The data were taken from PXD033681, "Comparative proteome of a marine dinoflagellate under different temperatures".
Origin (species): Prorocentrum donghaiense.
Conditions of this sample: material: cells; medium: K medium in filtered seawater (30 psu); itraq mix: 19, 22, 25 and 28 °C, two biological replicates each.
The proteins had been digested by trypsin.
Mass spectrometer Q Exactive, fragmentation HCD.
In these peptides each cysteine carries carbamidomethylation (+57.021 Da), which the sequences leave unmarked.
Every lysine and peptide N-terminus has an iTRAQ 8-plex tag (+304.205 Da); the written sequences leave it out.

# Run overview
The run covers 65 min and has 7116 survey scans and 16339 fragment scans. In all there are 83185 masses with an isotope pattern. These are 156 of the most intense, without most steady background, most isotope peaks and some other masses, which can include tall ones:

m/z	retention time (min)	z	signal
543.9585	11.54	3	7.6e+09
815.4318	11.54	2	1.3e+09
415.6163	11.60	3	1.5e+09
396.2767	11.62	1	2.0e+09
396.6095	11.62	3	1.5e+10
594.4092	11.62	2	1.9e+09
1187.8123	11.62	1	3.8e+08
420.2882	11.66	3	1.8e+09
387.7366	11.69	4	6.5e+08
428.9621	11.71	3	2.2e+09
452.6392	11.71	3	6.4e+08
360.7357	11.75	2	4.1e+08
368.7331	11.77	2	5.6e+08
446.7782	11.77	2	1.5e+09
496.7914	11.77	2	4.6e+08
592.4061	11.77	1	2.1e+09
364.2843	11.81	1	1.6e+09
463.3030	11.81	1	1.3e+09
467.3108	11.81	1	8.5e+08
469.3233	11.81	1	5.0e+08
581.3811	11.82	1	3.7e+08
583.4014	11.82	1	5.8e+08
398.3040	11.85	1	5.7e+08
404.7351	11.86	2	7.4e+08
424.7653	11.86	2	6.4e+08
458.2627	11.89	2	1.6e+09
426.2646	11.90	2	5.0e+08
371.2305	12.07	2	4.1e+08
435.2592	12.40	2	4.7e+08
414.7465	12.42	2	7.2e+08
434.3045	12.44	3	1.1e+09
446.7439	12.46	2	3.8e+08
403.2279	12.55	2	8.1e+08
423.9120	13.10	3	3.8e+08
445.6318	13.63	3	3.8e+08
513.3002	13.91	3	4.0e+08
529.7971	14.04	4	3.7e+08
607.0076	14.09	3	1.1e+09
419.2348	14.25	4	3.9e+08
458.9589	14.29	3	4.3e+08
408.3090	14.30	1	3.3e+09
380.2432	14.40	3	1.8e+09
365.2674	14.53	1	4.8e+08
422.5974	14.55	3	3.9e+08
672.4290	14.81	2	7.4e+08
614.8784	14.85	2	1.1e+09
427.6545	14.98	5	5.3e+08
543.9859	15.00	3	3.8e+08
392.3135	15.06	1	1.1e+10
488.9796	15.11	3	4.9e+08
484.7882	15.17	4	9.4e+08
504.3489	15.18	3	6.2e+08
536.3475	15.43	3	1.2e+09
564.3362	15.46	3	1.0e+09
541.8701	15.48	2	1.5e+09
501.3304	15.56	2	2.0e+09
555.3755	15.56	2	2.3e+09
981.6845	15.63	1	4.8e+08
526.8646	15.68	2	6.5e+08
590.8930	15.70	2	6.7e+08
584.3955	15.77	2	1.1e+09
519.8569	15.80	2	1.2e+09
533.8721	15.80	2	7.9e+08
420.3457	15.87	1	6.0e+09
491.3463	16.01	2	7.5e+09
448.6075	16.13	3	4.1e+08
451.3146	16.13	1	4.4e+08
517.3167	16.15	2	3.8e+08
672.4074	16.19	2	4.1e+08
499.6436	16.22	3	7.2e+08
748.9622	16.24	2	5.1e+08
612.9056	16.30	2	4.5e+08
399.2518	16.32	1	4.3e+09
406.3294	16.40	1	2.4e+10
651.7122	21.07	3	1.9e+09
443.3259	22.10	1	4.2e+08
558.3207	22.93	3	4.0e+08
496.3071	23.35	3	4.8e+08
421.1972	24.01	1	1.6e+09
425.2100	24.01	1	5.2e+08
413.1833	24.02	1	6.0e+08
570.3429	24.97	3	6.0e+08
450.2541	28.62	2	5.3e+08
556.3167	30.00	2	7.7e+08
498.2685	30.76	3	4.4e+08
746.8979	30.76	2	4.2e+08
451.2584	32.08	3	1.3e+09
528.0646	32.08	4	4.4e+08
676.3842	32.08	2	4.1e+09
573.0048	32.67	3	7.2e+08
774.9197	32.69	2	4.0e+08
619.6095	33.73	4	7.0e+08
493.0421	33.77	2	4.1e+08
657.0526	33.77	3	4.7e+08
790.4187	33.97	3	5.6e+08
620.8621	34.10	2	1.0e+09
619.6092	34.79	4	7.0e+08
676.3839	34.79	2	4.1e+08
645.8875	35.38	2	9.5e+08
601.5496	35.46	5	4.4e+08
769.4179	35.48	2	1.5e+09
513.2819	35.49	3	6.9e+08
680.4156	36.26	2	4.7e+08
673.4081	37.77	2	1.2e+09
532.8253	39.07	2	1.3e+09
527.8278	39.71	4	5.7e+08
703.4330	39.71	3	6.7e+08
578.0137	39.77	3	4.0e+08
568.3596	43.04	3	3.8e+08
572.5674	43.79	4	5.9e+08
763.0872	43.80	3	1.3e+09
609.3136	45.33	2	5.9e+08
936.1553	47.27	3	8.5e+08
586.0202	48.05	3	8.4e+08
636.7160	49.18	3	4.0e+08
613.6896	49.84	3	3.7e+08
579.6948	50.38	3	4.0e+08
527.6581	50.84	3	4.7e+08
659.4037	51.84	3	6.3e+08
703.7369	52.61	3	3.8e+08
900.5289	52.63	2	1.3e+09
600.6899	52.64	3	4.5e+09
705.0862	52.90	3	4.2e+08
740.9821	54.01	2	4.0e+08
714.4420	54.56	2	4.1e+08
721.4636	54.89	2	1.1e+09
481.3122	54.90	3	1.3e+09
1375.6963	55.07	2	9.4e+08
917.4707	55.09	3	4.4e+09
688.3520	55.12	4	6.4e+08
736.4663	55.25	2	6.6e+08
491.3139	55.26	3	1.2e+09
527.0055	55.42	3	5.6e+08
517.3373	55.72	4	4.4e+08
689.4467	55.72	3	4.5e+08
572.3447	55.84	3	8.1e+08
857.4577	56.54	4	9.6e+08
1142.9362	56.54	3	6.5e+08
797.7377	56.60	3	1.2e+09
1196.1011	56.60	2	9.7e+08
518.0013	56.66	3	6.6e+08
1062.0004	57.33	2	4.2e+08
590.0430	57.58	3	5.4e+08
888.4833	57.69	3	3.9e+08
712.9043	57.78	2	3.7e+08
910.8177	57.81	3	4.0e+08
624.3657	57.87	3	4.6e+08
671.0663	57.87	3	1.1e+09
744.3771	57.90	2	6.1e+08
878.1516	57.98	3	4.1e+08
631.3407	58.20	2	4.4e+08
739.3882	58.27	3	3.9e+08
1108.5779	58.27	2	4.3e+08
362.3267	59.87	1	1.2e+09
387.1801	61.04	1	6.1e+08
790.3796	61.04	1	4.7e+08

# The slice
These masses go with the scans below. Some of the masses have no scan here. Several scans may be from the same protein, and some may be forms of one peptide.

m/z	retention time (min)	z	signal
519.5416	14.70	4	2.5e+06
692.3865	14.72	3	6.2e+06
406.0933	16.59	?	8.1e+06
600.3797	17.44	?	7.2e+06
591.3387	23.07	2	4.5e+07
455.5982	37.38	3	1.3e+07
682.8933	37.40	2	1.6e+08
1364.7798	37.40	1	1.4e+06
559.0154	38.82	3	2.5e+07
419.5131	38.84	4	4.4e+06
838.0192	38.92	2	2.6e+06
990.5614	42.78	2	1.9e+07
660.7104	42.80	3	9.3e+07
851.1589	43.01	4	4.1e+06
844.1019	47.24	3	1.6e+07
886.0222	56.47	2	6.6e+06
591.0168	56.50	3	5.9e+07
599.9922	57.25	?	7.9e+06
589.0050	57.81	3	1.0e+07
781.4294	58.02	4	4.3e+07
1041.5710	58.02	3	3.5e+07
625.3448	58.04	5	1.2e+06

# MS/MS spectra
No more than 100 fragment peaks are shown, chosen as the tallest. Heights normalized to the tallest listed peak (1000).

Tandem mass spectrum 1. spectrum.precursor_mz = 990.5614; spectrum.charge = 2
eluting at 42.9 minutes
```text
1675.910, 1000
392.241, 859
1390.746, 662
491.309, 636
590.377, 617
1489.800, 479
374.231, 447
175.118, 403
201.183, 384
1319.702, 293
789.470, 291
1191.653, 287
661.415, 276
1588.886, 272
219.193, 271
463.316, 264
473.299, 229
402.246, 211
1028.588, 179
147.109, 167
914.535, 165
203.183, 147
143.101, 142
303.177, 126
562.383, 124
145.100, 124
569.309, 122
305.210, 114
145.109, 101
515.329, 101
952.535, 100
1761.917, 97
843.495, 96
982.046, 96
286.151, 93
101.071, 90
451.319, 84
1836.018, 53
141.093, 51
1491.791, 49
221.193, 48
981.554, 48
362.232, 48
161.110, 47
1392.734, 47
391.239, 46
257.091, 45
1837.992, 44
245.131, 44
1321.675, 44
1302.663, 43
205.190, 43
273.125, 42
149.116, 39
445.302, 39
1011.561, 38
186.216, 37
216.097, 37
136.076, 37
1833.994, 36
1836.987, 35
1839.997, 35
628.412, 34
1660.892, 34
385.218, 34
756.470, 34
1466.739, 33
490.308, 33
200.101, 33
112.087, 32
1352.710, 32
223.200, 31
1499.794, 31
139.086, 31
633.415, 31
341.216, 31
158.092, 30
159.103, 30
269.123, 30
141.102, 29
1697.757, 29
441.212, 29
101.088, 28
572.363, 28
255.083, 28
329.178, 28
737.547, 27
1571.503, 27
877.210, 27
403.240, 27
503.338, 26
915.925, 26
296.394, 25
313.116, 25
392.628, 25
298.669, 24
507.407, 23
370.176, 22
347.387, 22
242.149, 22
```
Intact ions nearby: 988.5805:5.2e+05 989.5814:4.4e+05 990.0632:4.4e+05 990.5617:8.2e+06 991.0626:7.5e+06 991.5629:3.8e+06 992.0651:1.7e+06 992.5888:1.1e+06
Sequence: SVVAQYNASQLIVQR
Estimated probability: 99%
Close rivals: n/a
Annotated peaks: b1 = 392.241, y12 = 1390.746, b2 = 491.309, b3 = 590.377, y13 = 1489.800, y1 = 175.118, y11 = 1319.702, b5 = 789.470, y10 = 1191.653, b4 = 661.415, y14 = 1588.886, a2 = 463.316, b2-H2O = 473.299, y3 = 402.246, y9 = 1028.588, y8 = 914.535, y2 = 303.177, a3 = 562.383, whole tag = 305.210, y4 = 515.329, b6 = 952.535, y7 = 843.495, prec-NH3++ = 982.046, y2-NH3 = 286.151, imm Q = 101.071, prec-H2O++ = 981.554, y11-NH3 = 1302.663, y9-NH3 = 1011.561, int(SQ) = 216.097, imm Y = 136.076, y5 = 628.412, b13-NH3 = 1660.892, y3-NH3 = 385.218, y6 = 756.470, int(AQ) = 200.101, imm R-NH3 = 112.087, b10 = 1352.710, int(IVQ) = 341.216, y1-NH3 = 158.092, b3-H2O = 572.363, int(SQL) = 329.178, int(QL) = 242.149

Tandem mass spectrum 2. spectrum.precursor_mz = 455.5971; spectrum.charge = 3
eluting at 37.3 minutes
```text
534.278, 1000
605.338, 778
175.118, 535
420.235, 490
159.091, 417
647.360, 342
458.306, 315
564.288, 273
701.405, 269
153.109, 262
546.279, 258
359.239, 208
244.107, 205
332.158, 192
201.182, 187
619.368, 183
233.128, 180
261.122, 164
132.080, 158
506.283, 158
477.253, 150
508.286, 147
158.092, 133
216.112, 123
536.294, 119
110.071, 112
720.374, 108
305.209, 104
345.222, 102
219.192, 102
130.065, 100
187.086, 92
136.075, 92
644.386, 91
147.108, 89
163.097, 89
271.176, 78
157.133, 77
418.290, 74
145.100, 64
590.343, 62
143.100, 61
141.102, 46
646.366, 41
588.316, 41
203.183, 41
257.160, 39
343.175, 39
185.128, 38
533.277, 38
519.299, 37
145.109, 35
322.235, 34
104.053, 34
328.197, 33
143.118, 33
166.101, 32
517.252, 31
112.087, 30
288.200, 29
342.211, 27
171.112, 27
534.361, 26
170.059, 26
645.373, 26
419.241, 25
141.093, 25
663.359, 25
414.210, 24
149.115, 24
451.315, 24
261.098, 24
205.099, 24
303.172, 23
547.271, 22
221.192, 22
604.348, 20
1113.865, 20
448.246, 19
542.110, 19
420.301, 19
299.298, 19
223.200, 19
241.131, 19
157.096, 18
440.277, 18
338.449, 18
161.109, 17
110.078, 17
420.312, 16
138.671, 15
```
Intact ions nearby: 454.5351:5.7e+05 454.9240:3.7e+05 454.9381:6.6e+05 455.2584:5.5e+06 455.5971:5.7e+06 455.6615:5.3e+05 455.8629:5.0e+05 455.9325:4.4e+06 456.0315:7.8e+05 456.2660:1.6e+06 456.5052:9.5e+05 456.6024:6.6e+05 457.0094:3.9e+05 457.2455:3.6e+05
Sequence: DGSVGWVAIR with an M+1 precursor
Estimated probability: 90%
Close rivals: n/a
Annotated peaks: y1 = 175.118, b1 = 420.235, imm W = 159.091, y4 = 458.306, b3 = 564.288, y6 = 701.405, b3-H2O = 546.279, y3 = 359.239, b2 = 477.253, y1-NH3 = 158.092, a3 = 536.294, b5 = 720.374, whole tag = 305.209, y5 = 644.386, y2-NH3 = 271.176, int(VGW) = 343.175, imm R-NH3 = 112.087, y2 = 288.200, y3-NH3 = 342.211, b4 = 663.359, int(GWVA) = 414.210

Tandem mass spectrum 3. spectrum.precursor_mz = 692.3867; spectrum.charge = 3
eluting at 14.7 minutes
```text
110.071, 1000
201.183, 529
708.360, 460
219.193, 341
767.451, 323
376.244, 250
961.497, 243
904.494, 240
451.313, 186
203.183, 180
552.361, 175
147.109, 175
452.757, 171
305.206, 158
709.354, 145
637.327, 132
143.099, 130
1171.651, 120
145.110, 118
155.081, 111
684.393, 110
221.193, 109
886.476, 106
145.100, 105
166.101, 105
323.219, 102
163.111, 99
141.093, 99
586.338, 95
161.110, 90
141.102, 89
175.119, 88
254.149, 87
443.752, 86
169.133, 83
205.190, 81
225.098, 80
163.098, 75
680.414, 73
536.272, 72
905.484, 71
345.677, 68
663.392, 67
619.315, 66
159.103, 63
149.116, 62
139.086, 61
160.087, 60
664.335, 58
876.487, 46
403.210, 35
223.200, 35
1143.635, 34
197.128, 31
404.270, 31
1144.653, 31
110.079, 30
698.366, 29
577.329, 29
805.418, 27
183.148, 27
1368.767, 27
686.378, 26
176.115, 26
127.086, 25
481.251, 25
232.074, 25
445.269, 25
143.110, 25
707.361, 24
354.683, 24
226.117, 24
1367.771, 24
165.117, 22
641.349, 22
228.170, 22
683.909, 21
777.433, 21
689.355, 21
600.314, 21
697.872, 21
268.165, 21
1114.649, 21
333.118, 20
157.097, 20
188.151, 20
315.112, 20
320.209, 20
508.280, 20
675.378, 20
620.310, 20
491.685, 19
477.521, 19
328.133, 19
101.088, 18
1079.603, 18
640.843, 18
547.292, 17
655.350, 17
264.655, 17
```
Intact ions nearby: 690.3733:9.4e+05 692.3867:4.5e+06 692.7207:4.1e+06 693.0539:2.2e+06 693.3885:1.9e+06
Sequence: ACTAPVGPLHSQTK
Estimated probability: 99%
Close rivals: n/a
Annotated peaks: imm H = 110.071, b4 = 708.360, y4 = 767.451, b1 = 376.244, b7 = 961.497, b6 = 904.494, y1 = 451.313, y2 = 552.361, y5++ = 452.757, b3 = 637.327, b9 = 1171.651, int(GP) = 155.081, y10++ = 684.393, b6-H2O = 886.476, y8++ = 586.338, int(PVG) = 254.149, y5-H2O++ = 443.752, int(PV-CO) = 169.133, int(HS) = 225.098, y3 = 680.414, b2 = 536.272, y3-NH3 = 663.392, b3-H2O = 619.315, int(PLHSQT) = 664.335, a6 = 876.487, a9 = 1143.635, int(PV) = 197.128, b11++ = 698.366, y8-H2O++ = 577.329, b5 = 805.418, y10 isotope = 1368.767, prec-H2O+++ = 686.378, int(GP-CO) = 127.086, y10 = 1367.771, b11-H2O++ = 689.355, int(APV) = 268.165, y7 = 1114.649, int(CTA) = 333.118, int(VG) = 157.097, int(CTA-H2O) = 315.112, a2 = 508.280, y10-H2O++ = 675.378

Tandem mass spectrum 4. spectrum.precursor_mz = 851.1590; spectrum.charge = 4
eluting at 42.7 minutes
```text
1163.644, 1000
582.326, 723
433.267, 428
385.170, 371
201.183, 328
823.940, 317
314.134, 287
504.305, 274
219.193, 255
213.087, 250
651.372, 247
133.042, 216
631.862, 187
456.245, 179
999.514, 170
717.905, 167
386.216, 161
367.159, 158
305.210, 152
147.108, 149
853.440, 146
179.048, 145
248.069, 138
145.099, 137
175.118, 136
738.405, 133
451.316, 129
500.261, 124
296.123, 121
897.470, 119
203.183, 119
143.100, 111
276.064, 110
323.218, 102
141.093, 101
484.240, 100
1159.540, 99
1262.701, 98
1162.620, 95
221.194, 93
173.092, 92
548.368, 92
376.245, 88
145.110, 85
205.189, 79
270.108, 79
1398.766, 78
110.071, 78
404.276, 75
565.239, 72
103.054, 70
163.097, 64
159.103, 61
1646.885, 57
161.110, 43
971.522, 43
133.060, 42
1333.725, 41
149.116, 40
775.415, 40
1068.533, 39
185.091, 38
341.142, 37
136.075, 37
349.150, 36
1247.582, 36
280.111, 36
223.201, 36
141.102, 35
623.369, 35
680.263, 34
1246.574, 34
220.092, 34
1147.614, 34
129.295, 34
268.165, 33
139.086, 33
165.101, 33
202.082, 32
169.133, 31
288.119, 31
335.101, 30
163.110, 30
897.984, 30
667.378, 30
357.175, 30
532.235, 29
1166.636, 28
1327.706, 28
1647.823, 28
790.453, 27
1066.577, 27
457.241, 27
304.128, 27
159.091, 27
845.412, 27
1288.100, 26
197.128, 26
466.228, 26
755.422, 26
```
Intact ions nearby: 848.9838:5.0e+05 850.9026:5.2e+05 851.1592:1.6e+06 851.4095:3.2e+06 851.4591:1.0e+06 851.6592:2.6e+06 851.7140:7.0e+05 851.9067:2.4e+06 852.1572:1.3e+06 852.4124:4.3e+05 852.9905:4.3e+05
Sequence: QAFSNFCSSN[+0.9840]CFPDTAVPTTCRPK
Estimated probability: 60%
Close rivals: QAFSNFCSSNCFPDTAVPTTCRPK with an M+1 precursor [30%]
Deamidation and a 13C precursor both add about 1 Da.
Annotated peaks (top candidate): y7 = 1163.644, y7++ = 582.326, b1 = 433.267, int(PDTA) = 385.170, y12++ = 823.940, int(PDT) = 314.134, b2 = 504.305, b3 = 651.372, imm C(cam) = 133.042, y8++ = 631.862, b6 = 999.514, y10++ = 717.905, whole tag = 305.210, b4 = 738.405, y1 = 451.316, int(PDT-H2O) = 296.123, y13++ = 897.470, int(PDTAV) = 484.240, b7 = 1159.540, y8 = 1262.701, y2 = 548.368, int(DTA-H2O) = 270.108, y12 = 1646.885, a6 = 971.522, y11++ = 775.415, int(FSN) = 349.150, b8 isotope = 1247.582, b8 = 1246.574, int(AVP) = 268.165, int(DTA) = 288.119, int(CSS) = 335.101, y9++ = 667.378

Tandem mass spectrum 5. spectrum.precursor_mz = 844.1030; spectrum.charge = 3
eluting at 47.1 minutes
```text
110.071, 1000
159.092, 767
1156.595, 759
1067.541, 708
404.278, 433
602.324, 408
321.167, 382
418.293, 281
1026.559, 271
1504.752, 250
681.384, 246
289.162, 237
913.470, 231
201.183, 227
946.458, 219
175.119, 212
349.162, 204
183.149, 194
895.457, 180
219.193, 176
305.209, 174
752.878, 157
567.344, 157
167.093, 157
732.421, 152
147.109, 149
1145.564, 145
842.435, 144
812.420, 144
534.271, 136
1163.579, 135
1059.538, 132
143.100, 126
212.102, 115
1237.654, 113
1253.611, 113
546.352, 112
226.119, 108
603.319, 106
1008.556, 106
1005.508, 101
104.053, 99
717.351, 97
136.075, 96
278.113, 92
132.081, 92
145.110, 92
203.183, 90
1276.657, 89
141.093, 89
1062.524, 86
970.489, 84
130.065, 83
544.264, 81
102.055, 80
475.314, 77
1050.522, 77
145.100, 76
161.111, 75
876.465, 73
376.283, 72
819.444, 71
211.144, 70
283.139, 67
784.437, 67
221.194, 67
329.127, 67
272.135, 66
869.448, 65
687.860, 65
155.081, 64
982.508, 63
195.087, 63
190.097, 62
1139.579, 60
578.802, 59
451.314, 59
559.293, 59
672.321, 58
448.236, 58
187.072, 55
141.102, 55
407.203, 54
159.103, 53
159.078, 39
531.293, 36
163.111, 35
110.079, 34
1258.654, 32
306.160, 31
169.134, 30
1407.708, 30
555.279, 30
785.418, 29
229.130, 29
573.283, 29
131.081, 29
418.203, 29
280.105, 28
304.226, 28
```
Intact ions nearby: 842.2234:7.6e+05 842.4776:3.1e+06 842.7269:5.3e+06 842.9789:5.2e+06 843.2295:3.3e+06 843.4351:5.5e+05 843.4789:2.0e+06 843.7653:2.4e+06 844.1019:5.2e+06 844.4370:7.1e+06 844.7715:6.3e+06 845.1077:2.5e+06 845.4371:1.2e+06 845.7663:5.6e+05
Sequence: VYNMTLPGGHPLTQDALENR
Estimated probability: 99%
Close rivals: n/a
Annotated peaks: imm H = 110.071, y10 = 1156.595, b1 = 404.278, y5 = 602.324, b6 = 1026.559, y14 = 1504.752, b3 = 681.384, y2 = 289.162, b5 = 913.470, y8 = 946.458, y1 = 175.119, int(PGGH) = 349.162, int(LP-CO) = 183.149, b5-H2O = 895.457, y14++ = 752.878, b2 = 567.344, int(GH-CO) = 167.093, b4 = 812.420, y9 = 1059.538, int(PGG) = 212.102, b9 = 1237.654, b6-H2O = 1008.556, imm M = 104.053, y6 = 717.351, imm Y = 136.075, int(YN) = 278.113, imm E = 102.055, a1 = 376.283, int(LP) = 211.144, a4 = 784.437, y2-NH3 = 272.135, b10++ = 687.860, int(PG) = 155.081, int(GH) = 195.087, y10-NH3 = 1139.579, y10++ = 578.802, int(DA) = 187.072, y4 = 531.293, y13 = 1407.708, int(PLTQD) = 555.279, y3 = 418.203

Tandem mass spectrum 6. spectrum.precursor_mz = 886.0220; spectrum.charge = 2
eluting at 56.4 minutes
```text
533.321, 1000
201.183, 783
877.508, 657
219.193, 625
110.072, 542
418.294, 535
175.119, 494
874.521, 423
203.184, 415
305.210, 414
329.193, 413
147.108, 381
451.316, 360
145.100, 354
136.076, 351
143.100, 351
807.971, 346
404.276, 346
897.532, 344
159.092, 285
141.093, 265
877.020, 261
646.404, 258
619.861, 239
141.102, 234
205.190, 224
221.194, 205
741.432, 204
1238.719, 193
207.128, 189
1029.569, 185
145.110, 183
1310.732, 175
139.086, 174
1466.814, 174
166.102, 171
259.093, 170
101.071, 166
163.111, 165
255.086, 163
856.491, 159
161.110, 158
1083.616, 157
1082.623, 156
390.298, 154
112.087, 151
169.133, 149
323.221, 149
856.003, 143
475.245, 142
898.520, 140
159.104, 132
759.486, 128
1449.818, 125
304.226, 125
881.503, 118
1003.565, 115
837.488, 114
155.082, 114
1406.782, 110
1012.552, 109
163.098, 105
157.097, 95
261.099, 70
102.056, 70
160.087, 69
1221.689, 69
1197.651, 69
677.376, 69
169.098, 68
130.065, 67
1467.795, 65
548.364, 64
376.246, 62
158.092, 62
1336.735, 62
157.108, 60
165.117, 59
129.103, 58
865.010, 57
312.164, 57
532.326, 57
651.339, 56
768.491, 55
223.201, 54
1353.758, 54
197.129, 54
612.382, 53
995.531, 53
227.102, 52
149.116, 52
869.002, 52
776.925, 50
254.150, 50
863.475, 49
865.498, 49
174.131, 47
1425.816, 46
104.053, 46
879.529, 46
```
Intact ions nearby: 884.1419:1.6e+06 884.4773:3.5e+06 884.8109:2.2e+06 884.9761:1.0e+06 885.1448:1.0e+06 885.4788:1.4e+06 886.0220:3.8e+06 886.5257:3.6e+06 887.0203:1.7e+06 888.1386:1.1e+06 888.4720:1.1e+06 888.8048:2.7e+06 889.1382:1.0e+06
Sequence: IDLIDEAVLRPGR
Estimated probability: 99%
Close rivals: n/a
Annotated peaks: b2 = 533.321, prec-NH3++ = 877.508, b1 = 418.294, y1 = 175.119, b5 = 874.521, whole tag = 305.210, y3 = 329.193, y8 = 897.532, prec-H2O++ = 877.020, b3 = 646.404, y11++ = 619.861, y11 = 1238.719, a1 = 390.298, imm R-NH3 = 112.087, b4 = 759.486, b6 = 1003.565, y9 = 1012.552, imm E = 102.056, y11-NH3 = 1221.689, y12++ = 677.376, y1-NH3 = 158.092, y12-NH3 = 1336.735, y1-H2O = 157.108, y3-NH3 = 312.164, y7 = 768.491, y12 = 1353.758, y9-NH3 = 995.531, b10-NH3 = 1425.816, y8-H2O = 879.529

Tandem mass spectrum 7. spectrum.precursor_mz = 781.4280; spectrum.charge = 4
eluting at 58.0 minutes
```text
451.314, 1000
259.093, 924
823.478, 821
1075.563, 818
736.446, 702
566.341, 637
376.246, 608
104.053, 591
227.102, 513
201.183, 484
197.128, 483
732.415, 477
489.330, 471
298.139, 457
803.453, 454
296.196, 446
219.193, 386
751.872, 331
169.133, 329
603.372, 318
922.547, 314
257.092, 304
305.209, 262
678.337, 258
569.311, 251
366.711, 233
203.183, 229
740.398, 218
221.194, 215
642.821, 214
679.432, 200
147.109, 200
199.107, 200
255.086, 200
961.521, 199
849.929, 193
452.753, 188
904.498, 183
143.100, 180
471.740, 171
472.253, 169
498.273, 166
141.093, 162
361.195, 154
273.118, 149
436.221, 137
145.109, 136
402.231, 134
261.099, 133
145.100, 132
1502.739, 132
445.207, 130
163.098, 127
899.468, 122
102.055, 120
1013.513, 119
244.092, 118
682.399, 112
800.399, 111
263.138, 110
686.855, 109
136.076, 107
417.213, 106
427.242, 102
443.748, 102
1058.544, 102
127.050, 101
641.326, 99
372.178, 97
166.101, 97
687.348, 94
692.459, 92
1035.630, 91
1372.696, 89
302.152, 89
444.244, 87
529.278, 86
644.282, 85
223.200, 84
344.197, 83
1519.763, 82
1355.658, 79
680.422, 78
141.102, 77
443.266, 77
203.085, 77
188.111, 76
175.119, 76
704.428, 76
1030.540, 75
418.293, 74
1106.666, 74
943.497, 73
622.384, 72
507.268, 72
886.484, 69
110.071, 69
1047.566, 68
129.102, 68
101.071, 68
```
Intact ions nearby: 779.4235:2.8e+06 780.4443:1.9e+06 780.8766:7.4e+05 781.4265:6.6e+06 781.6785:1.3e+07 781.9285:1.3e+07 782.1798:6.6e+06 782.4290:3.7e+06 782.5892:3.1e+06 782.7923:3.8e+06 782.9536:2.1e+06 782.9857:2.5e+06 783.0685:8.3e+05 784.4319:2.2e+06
Sequence: AINEATGNPEAFPVVMAALVSGIDK
Estimated probability: 99%
Close rivals: n/a
Annotated peaks: y1 = 451.314, y5 = 823.478, b8 = 1075.563, y4 = 736.446, y2 = 566.341, b1 = 376.246, imm M = 104.053, b4 = 732.415, b2 = 489.330, int(PEA) = 298.139, b5 = 803.453, int(PVV) = 296.196, b3 = 603.372, y6 = 922.547, whole tag = 305.209, int(PVVMAA) = 569.311, y3 = 679.432, b7 = 961.521, b6 = 904.498, int(PVVMA) = 498.273, int(TGN) = 273.118, b12-NH3 = 1502.739, int(PEAF) = 445.207, imm E = 102.055, b8-NH3 = 1058.544, int(PEAFPV) = 641.326, y7 = 1035.630, b11 = 1372.696, int(VMA) = 302.152, int(FPV) = 344.197, b12 = 1519.763, b11-NH3 = 1355.658, int(FPVV) = 443.266, y8 = 1106.666, b6-H2O = 886.484, a8 = 1047.566

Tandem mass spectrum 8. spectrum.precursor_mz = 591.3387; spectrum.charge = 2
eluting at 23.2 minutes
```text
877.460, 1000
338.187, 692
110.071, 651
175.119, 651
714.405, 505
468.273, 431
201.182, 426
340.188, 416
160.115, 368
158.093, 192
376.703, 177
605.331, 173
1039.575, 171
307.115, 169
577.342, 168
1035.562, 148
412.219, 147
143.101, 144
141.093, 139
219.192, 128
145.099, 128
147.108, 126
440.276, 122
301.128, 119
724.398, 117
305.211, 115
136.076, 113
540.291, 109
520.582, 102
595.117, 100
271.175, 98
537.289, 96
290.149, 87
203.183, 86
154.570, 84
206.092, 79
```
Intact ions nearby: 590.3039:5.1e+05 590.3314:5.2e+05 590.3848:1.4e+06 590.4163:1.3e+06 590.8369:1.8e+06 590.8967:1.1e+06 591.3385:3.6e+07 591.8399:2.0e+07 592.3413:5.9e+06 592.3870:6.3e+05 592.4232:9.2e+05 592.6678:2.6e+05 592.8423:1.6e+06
Sequence: no confident match

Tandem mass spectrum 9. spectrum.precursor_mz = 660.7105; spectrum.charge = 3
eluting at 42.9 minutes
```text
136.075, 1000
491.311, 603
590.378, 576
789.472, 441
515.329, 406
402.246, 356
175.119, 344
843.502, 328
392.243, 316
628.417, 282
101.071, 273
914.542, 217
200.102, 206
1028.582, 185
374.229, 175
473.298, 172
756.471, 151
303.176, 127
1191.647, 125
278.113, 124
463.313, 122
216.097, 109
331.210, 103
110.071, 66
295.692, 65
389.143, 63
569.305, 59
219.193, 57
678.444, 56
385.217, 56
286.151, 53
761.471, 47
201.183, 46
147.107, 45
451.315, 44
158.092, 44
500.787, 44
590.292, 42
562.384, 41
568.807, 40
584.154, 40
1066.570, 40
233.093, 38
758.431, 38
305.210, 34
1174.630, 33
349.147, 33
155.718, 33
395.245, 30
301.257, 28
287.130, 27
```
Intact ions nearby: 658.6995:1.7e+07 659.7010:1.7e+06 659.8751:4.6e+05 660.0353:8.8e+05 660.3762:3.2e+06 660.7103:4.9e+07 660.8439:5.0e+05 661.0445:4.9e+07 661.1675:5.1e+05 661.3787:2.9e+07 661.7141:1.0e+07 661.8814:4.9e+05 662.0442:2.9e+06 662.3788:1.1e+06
Same neutral mass as scan 1, in a different charge state and at about the same time. The peaks in common include scan 1's y3, y4, y5, y6, y7, y8, y9 and y10.
Sequence: SVVAQYNASQLIVQR
Estimated probability: 99%
Close rivals: n/a
Annotated peaks: imm Y = 136.075, b2 = 491.311, b3 = 590.378, b5 = 789.472, y4 = 515.329, y3 = 402.246, y1 = 175.119, y7 = 843.502, b1 = 392.243, y5 = 628.417, imm Q = 101.071, y8 = 914.542, int(AQ) = 200.102, y9 = 1028.582, b2-H2O = 473.298, y6 = 756.471, y2 = 303.176, y10 = 1191.647, int(YN) = 278.113, a2 = 463.313, int(SQ) = 216.097, y3-NH3 = 385.217, y2-NH3 = 286.151, y1-NH3 = 158.092, a3 = 562.384, b7 = 1066.570, whole tag = 305.210, y10-NH3 = 1174.630, int(YNA) = 349.147

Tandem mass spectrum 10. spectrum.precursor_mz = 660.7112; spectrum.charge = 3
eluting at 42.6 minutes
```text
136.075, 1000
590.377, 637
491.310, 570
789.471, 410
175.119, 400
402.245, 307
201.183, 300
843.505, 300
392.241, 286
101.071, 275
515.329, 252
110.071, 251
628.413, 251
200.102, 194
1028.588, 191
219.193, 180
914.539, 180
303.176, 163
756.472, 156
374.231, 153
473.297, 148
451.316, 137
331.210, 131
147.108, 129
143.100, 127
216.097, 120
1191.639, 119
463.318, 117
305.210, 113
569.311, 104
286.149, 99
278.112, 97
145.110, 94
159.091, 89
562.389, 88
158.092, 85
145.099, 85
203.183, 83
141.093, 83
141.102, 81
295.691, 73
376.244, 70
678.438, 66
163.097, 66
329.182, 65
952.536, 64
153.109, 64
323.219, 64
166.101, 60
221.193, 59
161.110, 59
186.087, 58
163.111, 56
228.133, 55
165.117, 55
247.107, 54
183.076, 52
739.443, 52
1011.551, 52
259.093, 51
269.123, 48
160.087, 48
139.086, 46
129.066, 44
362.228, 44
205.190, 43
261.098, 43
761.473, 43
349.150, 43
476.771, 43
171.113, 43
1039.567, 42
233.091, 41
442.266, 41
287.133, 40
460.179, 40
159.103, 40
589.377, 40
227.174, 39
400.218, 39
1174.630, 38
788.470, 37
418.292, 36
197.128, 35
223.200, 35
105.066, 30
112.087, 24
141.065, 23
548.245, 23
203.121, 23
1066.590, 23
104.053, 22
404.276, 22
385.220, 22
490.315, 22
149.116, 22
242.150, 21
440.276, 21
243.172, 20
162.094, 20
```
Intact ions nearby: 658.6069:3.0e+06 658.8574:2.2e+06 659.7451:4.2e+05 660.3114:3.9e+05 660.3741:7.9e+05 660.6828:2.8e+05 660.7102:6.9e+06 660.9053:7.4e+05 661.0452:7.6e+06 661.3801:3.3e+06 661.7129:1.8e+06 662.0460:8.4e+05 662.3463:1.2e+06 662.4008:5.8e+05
The same precursor as scan 9 and at about the same time. Recurring here: scan 9's y3, y4, y5, y6, y7, y8, y9 and y10.
Sequence: SVVAQYNASQLIVQR
Estimated probability: 99%
Close rivals: n/a
Annotated peaks: imm Y = 136.075, b3 = 590.377, b2 = 491.310, b5 = 789.471, y1 = 175.119, y3 = 402.245, y7 = 843.505, b1 = 392.241, imm Q = 101.071, y4 = 515.329, y5 = 628.413, int(AQ) = 200.102, y9 = 1028.588, y8 = 914.539, y2 = 303.176, y6 = 756.472, b2-H2O = 473.297, int(SQ) = 216.097, y10 = 1191.639, a2 = 463.318, whole tag = 305.210, y2-NH3 = 286.149, int(YN) = 278.112, a3 = 562.389, y1-NH3 = 158.092, int(SQL) = 329.182, b6 = 952.536, int(NA) = 186.087, int(VQ) = 228.133, y6-NH3 = 739.443, y9-NH3 = 1011.551, int(ASQ-H2O) = 269.123, int(YNA) = 349.150, int(VA) = 171.113, int(SQLI) = 442.266, int(ASQ) = 287.133, int(LI) = 227.174, int(ASQL) = 400.218, y10-NH3 = 1174.630, imm R-NH3 = 112.087, b7 = 1066.590, y3-NH3 = 385.220, int(QL) = 242.150

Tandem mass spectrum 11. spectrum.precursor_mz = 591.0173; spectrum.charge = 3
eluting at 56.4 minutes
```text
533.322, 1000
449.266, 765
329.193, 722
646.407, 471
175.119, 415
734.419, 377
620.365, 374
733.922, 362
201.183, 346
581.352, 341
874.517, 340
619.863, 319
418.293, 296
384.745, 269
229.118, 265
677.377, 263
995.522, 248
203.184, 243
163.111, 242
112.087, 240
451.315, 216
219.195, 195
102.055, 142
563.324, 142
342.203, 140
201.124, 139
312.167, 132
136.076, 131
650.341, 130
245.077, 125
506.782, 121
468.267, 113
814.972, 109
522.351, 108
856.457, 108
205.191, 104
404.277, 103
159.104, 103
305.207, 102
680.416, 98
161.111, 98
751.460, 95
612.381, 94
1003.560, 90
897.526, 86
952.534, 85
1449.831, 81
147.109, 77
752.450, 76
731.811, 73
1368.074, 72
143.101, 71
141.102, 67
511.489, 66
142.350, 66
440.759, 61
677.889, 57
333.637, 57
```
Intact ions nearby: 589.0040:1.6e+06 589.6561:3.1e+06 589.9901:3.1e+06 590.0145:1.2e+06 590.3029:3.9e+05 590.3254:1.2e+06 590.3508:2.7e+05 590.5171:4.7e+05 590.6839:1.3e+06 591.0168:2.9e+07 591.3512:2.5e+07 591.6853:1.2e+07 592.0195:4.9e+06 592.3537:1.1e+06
The same neutral mass as scan 6, in a different charge state and at about the same time. Recurring here: that scan's b3, b5, b6, y1, y3, y8, y11++ and y12++.
Sequence: IDLIDEAVLRPGR
Estimated probability: 99%
Close rivals: n/a
Annotated peaks: b2 = 533.322, y8++ = 449.266, y3 = 329.193, b3 = 646.407, y1 = 175.119, y11++ isotope = 620.365, y5-NH3 = 581.352, b5 = 874.517, y11++ = 619.863, b1 = 418.293, y7++ = 384.745, int(DL) = 229.118, y12++ = 677.377, y9-NH3 = 995.522, imm R-NH3 = 112.087, imm E = 102.055, y10++ = 563.324, int(DLI) = 342.203, int(DL-CO) = 201.124, y3-NH3 = 312.167, int(DE) = 245.077, y9++ = 506.782, y4-NH3 = 468.267, y6-NH3 = 680.416, y7-NH3 = 751.460, b6 = 1003.560, y8 = 897.526

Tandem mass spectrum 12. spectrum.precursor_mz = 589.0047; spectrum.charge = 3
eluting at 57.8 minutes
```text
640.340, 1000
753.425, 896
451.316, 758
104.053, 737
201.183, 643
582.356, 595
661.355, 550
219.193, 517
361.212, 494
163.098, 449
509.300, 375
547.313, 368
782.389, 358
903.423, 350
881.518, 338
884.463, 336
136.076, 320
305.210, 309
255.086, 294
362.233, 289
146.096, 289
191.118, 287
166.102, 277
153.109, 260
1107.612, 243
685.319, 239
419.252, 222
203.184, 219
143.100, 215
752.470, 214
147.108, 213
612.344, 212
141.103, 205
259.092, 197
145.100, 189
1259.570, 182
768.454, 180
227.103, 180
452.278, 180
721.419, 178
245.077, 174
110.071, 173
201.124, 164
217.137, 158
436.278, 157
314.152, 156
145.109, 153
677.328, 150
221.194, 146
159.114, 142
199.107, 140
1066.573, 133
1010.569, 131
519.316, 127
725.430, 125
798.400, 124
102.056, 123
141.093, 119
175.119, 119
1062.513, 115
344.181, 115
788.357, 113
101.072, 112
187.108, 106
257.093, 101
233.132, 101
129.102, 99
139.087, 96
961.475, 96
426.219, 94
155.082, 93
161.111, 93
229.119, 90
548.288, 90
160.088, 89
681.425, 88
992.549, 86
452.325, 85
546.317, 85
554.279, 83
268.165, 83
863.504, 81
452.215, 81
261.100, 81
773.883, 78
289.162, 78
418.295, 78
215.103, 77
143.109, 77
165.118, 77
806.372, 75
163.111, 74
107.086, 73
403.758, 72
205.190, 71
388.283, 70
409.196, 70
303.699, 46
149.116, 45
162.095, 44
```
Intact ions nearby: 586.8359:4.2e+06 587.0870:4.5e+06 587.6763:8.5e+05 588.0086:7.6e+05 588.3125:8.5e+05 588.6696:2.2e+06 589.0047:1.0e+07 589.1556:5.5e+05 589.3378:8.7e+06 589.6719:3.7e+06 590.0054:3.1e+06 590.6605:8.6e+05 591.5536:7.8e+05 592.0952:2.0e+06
Sequence: FGMIMISVMK
Estimated probability: 99%
Close rivals: n/a
Annotated peaks: b3 = 640.340, b4 = 753.425, y1 = 451.316, imm M = 104.053, y2 = 582.356, b2 = 509.300, b5 = 884.463, whole tag = 305.210, a3 = 612.344, y4 = 768.454, b1 = 452.278, b7-H2O = 1066.573, a4 = 725.430, y3 = 681.425

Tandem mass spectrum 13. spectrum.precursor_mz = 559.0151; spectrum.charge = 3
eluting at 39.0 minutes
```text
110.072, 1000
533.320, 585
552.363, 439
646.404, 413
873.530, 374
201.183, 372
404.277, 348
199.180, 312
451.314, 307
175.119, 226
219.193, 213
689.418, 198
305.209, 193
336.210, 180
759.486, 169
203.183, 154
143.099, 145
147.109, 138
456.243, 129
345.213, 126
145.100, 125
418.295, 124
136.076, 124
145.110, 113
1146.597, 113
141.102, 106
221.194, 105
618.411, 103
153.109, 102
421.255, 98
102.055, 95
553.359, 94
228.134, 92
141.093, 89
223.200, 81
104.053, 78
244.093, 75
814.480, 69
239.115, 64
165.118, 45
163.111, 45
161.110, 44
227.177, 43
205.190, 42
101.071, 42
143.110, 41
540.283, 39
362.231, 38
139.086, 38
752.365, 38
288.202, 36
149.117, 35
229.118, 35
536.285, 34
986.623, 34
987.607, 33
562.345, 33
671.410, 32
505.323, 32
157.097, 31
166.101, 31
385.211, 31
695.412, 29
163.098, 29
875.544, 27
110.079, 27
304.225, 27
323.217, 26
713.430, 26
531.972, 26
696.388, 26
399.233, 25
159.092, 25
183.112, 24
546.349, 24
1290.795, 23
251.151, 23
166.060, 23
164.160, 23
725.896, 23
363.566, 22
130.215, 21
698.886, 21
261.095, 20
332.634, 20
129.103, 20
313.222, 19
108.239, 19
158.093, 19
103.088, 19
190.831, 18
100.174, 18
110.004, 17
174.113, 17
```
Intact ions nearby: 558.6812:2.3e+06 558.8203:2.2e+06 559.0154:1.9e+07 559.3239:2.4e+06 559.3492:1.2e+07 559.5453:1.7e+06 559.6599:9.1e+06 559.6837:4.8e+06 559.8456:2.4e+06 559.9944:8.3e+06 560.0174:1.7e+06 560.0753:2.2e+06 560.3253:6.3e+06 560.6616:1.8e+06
Sequence: VEILNIHTK
Estimated probability: 98%
Close rivals: n/a
Annotated peaks: imm H = 110.072, b2 = 533.320, y2 = 552.363, b3 = 646.404, b5 = 873.530, b1 = 404.277, y1 = 451.314, y3 = 689.418, whole tag = 305.209, y3-H2O++ = 336.210, b4 = 759.486, y3++ = 345.213, a3 = 618.411, imm E = 102.055, int(LN) = 228.134, b6 = 986.623, b7++ = 562.345, y3-H2O = 671.410, a2 = 505.323

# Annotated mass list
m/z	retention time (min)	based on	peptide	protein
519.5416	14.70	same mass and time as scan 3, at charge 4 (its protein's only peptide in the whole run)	ACTAPVGPLHSQTK	Uncharacterized protein (A0ABN9UUR1) (rests on one peptide)
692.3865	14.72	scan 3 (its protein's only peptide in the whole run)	ACTAPVGPLHSQTK	Uncharacterized protein (A0ABN9UUR1) (rests on one peptide)
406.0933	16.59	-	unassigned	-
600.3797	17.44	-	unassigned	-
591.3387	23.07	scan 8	unassigned	-
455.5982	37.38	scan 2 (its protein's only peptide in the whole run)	DGSVGWVAIR with an M+1 precursor	Uncharacterized protein (A0ABN9U972) (rests on one peptide)
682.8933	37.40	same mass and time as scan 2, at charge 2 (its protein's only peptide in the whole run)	DGSVGWVAIR with an M+1 precursor	Uncharacterized protein (A0ABN9U972) (rests on one peptide)
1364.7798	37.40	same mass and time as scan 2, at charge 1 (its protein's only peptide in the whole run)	DGSVGWVAIR with an M+1 precursor	Uncharacterized protein (A0ABN9U972) (rests on one peptide)
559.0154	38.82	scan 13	VEILNIHTK	Vesicle-fusing ATPase (A0ABN9QDN9)
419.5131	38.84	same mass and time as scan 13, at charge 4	VEILNIHTK	Vesicle-fusing ATPase (A0ABN9QDN9)
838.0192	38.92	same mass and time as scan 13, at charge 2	VEILNIHTK	Vesicle-fusing ATPase (A0ABN9QDN9)
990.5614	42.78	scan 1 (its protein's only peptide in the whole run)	SVVAQYNASQLIVQR	Prohibitin (A0ABN9WCF9) (rests on one peptide)
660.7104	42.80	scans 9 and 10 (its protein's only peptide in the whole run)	SVVAQYNASQLIVQR	Prohibitin (A0ABN9WCF9) (rests on one peptide)
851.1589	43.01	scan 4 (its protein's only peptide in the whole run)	QAFSNFCSSN[+0.9840]CFPDTAVPTTCRPK (uncertain)	Uncharacterized protein (A0ABN9UUR1) (rests on one peptide)
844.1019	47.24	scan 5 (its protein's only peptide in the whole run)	VYNMTLPGGHPLTQDALENR	CSD domain-containing protein (A0ABN9WNZ9) (rests on one peptide)
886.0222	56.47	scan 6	IDLIDEAVLRPGR	Vesicle-fusing ATPase (A0ABN9QDN9)
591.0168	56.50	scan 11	IDLIDEAVLRPGR	Vesicle-fusing ATPase (A0ABN9QDN9)
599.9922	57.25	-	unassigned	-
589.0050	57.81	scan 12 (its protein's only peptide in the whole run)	FGMIMISVMK	EF-hand domain-containing protein (A0ABN9TVS8) (rests on one peptide)
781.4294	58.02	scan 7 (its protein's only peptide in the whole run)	AINEATGNPEAFPVVMAALVSGIDK	GS catalytic domain-containing protein (A0ABN9TS16) (rests on one peptide)
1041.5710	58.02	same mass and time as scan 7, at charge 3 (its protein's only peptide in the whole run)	AINEATGNPEAFPVVMAALVSGIDK	GS catalytic domain-containing protein (A0ABN9TS16) (rests on one peptide)
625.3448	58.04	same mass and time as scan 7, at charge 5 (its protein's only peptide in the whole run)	AINEATGNPEAFPVVMAALVSGIDK	GS catalytic domain-containing protein (A0ABN9TS16) (rests on one peptide)

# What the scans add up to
- Scans 3 and 4: 2 peptides of Uncharacterized protein (PCOR1329_LOCUS51710, A0ABN9UUR1, Prorocentrum cordatum). These scans cover residues 43-56 and 76-99 of its 111 residues.
- Scans 6, 11 and 13: 2 peptides of Vesicle-fusing ATPase (PCOR1329_LOCUS10397, A0ABN9QDN9, Prorocentrum cordatum). These scans cover residues 219-231 and 247-255 of its 341 residues.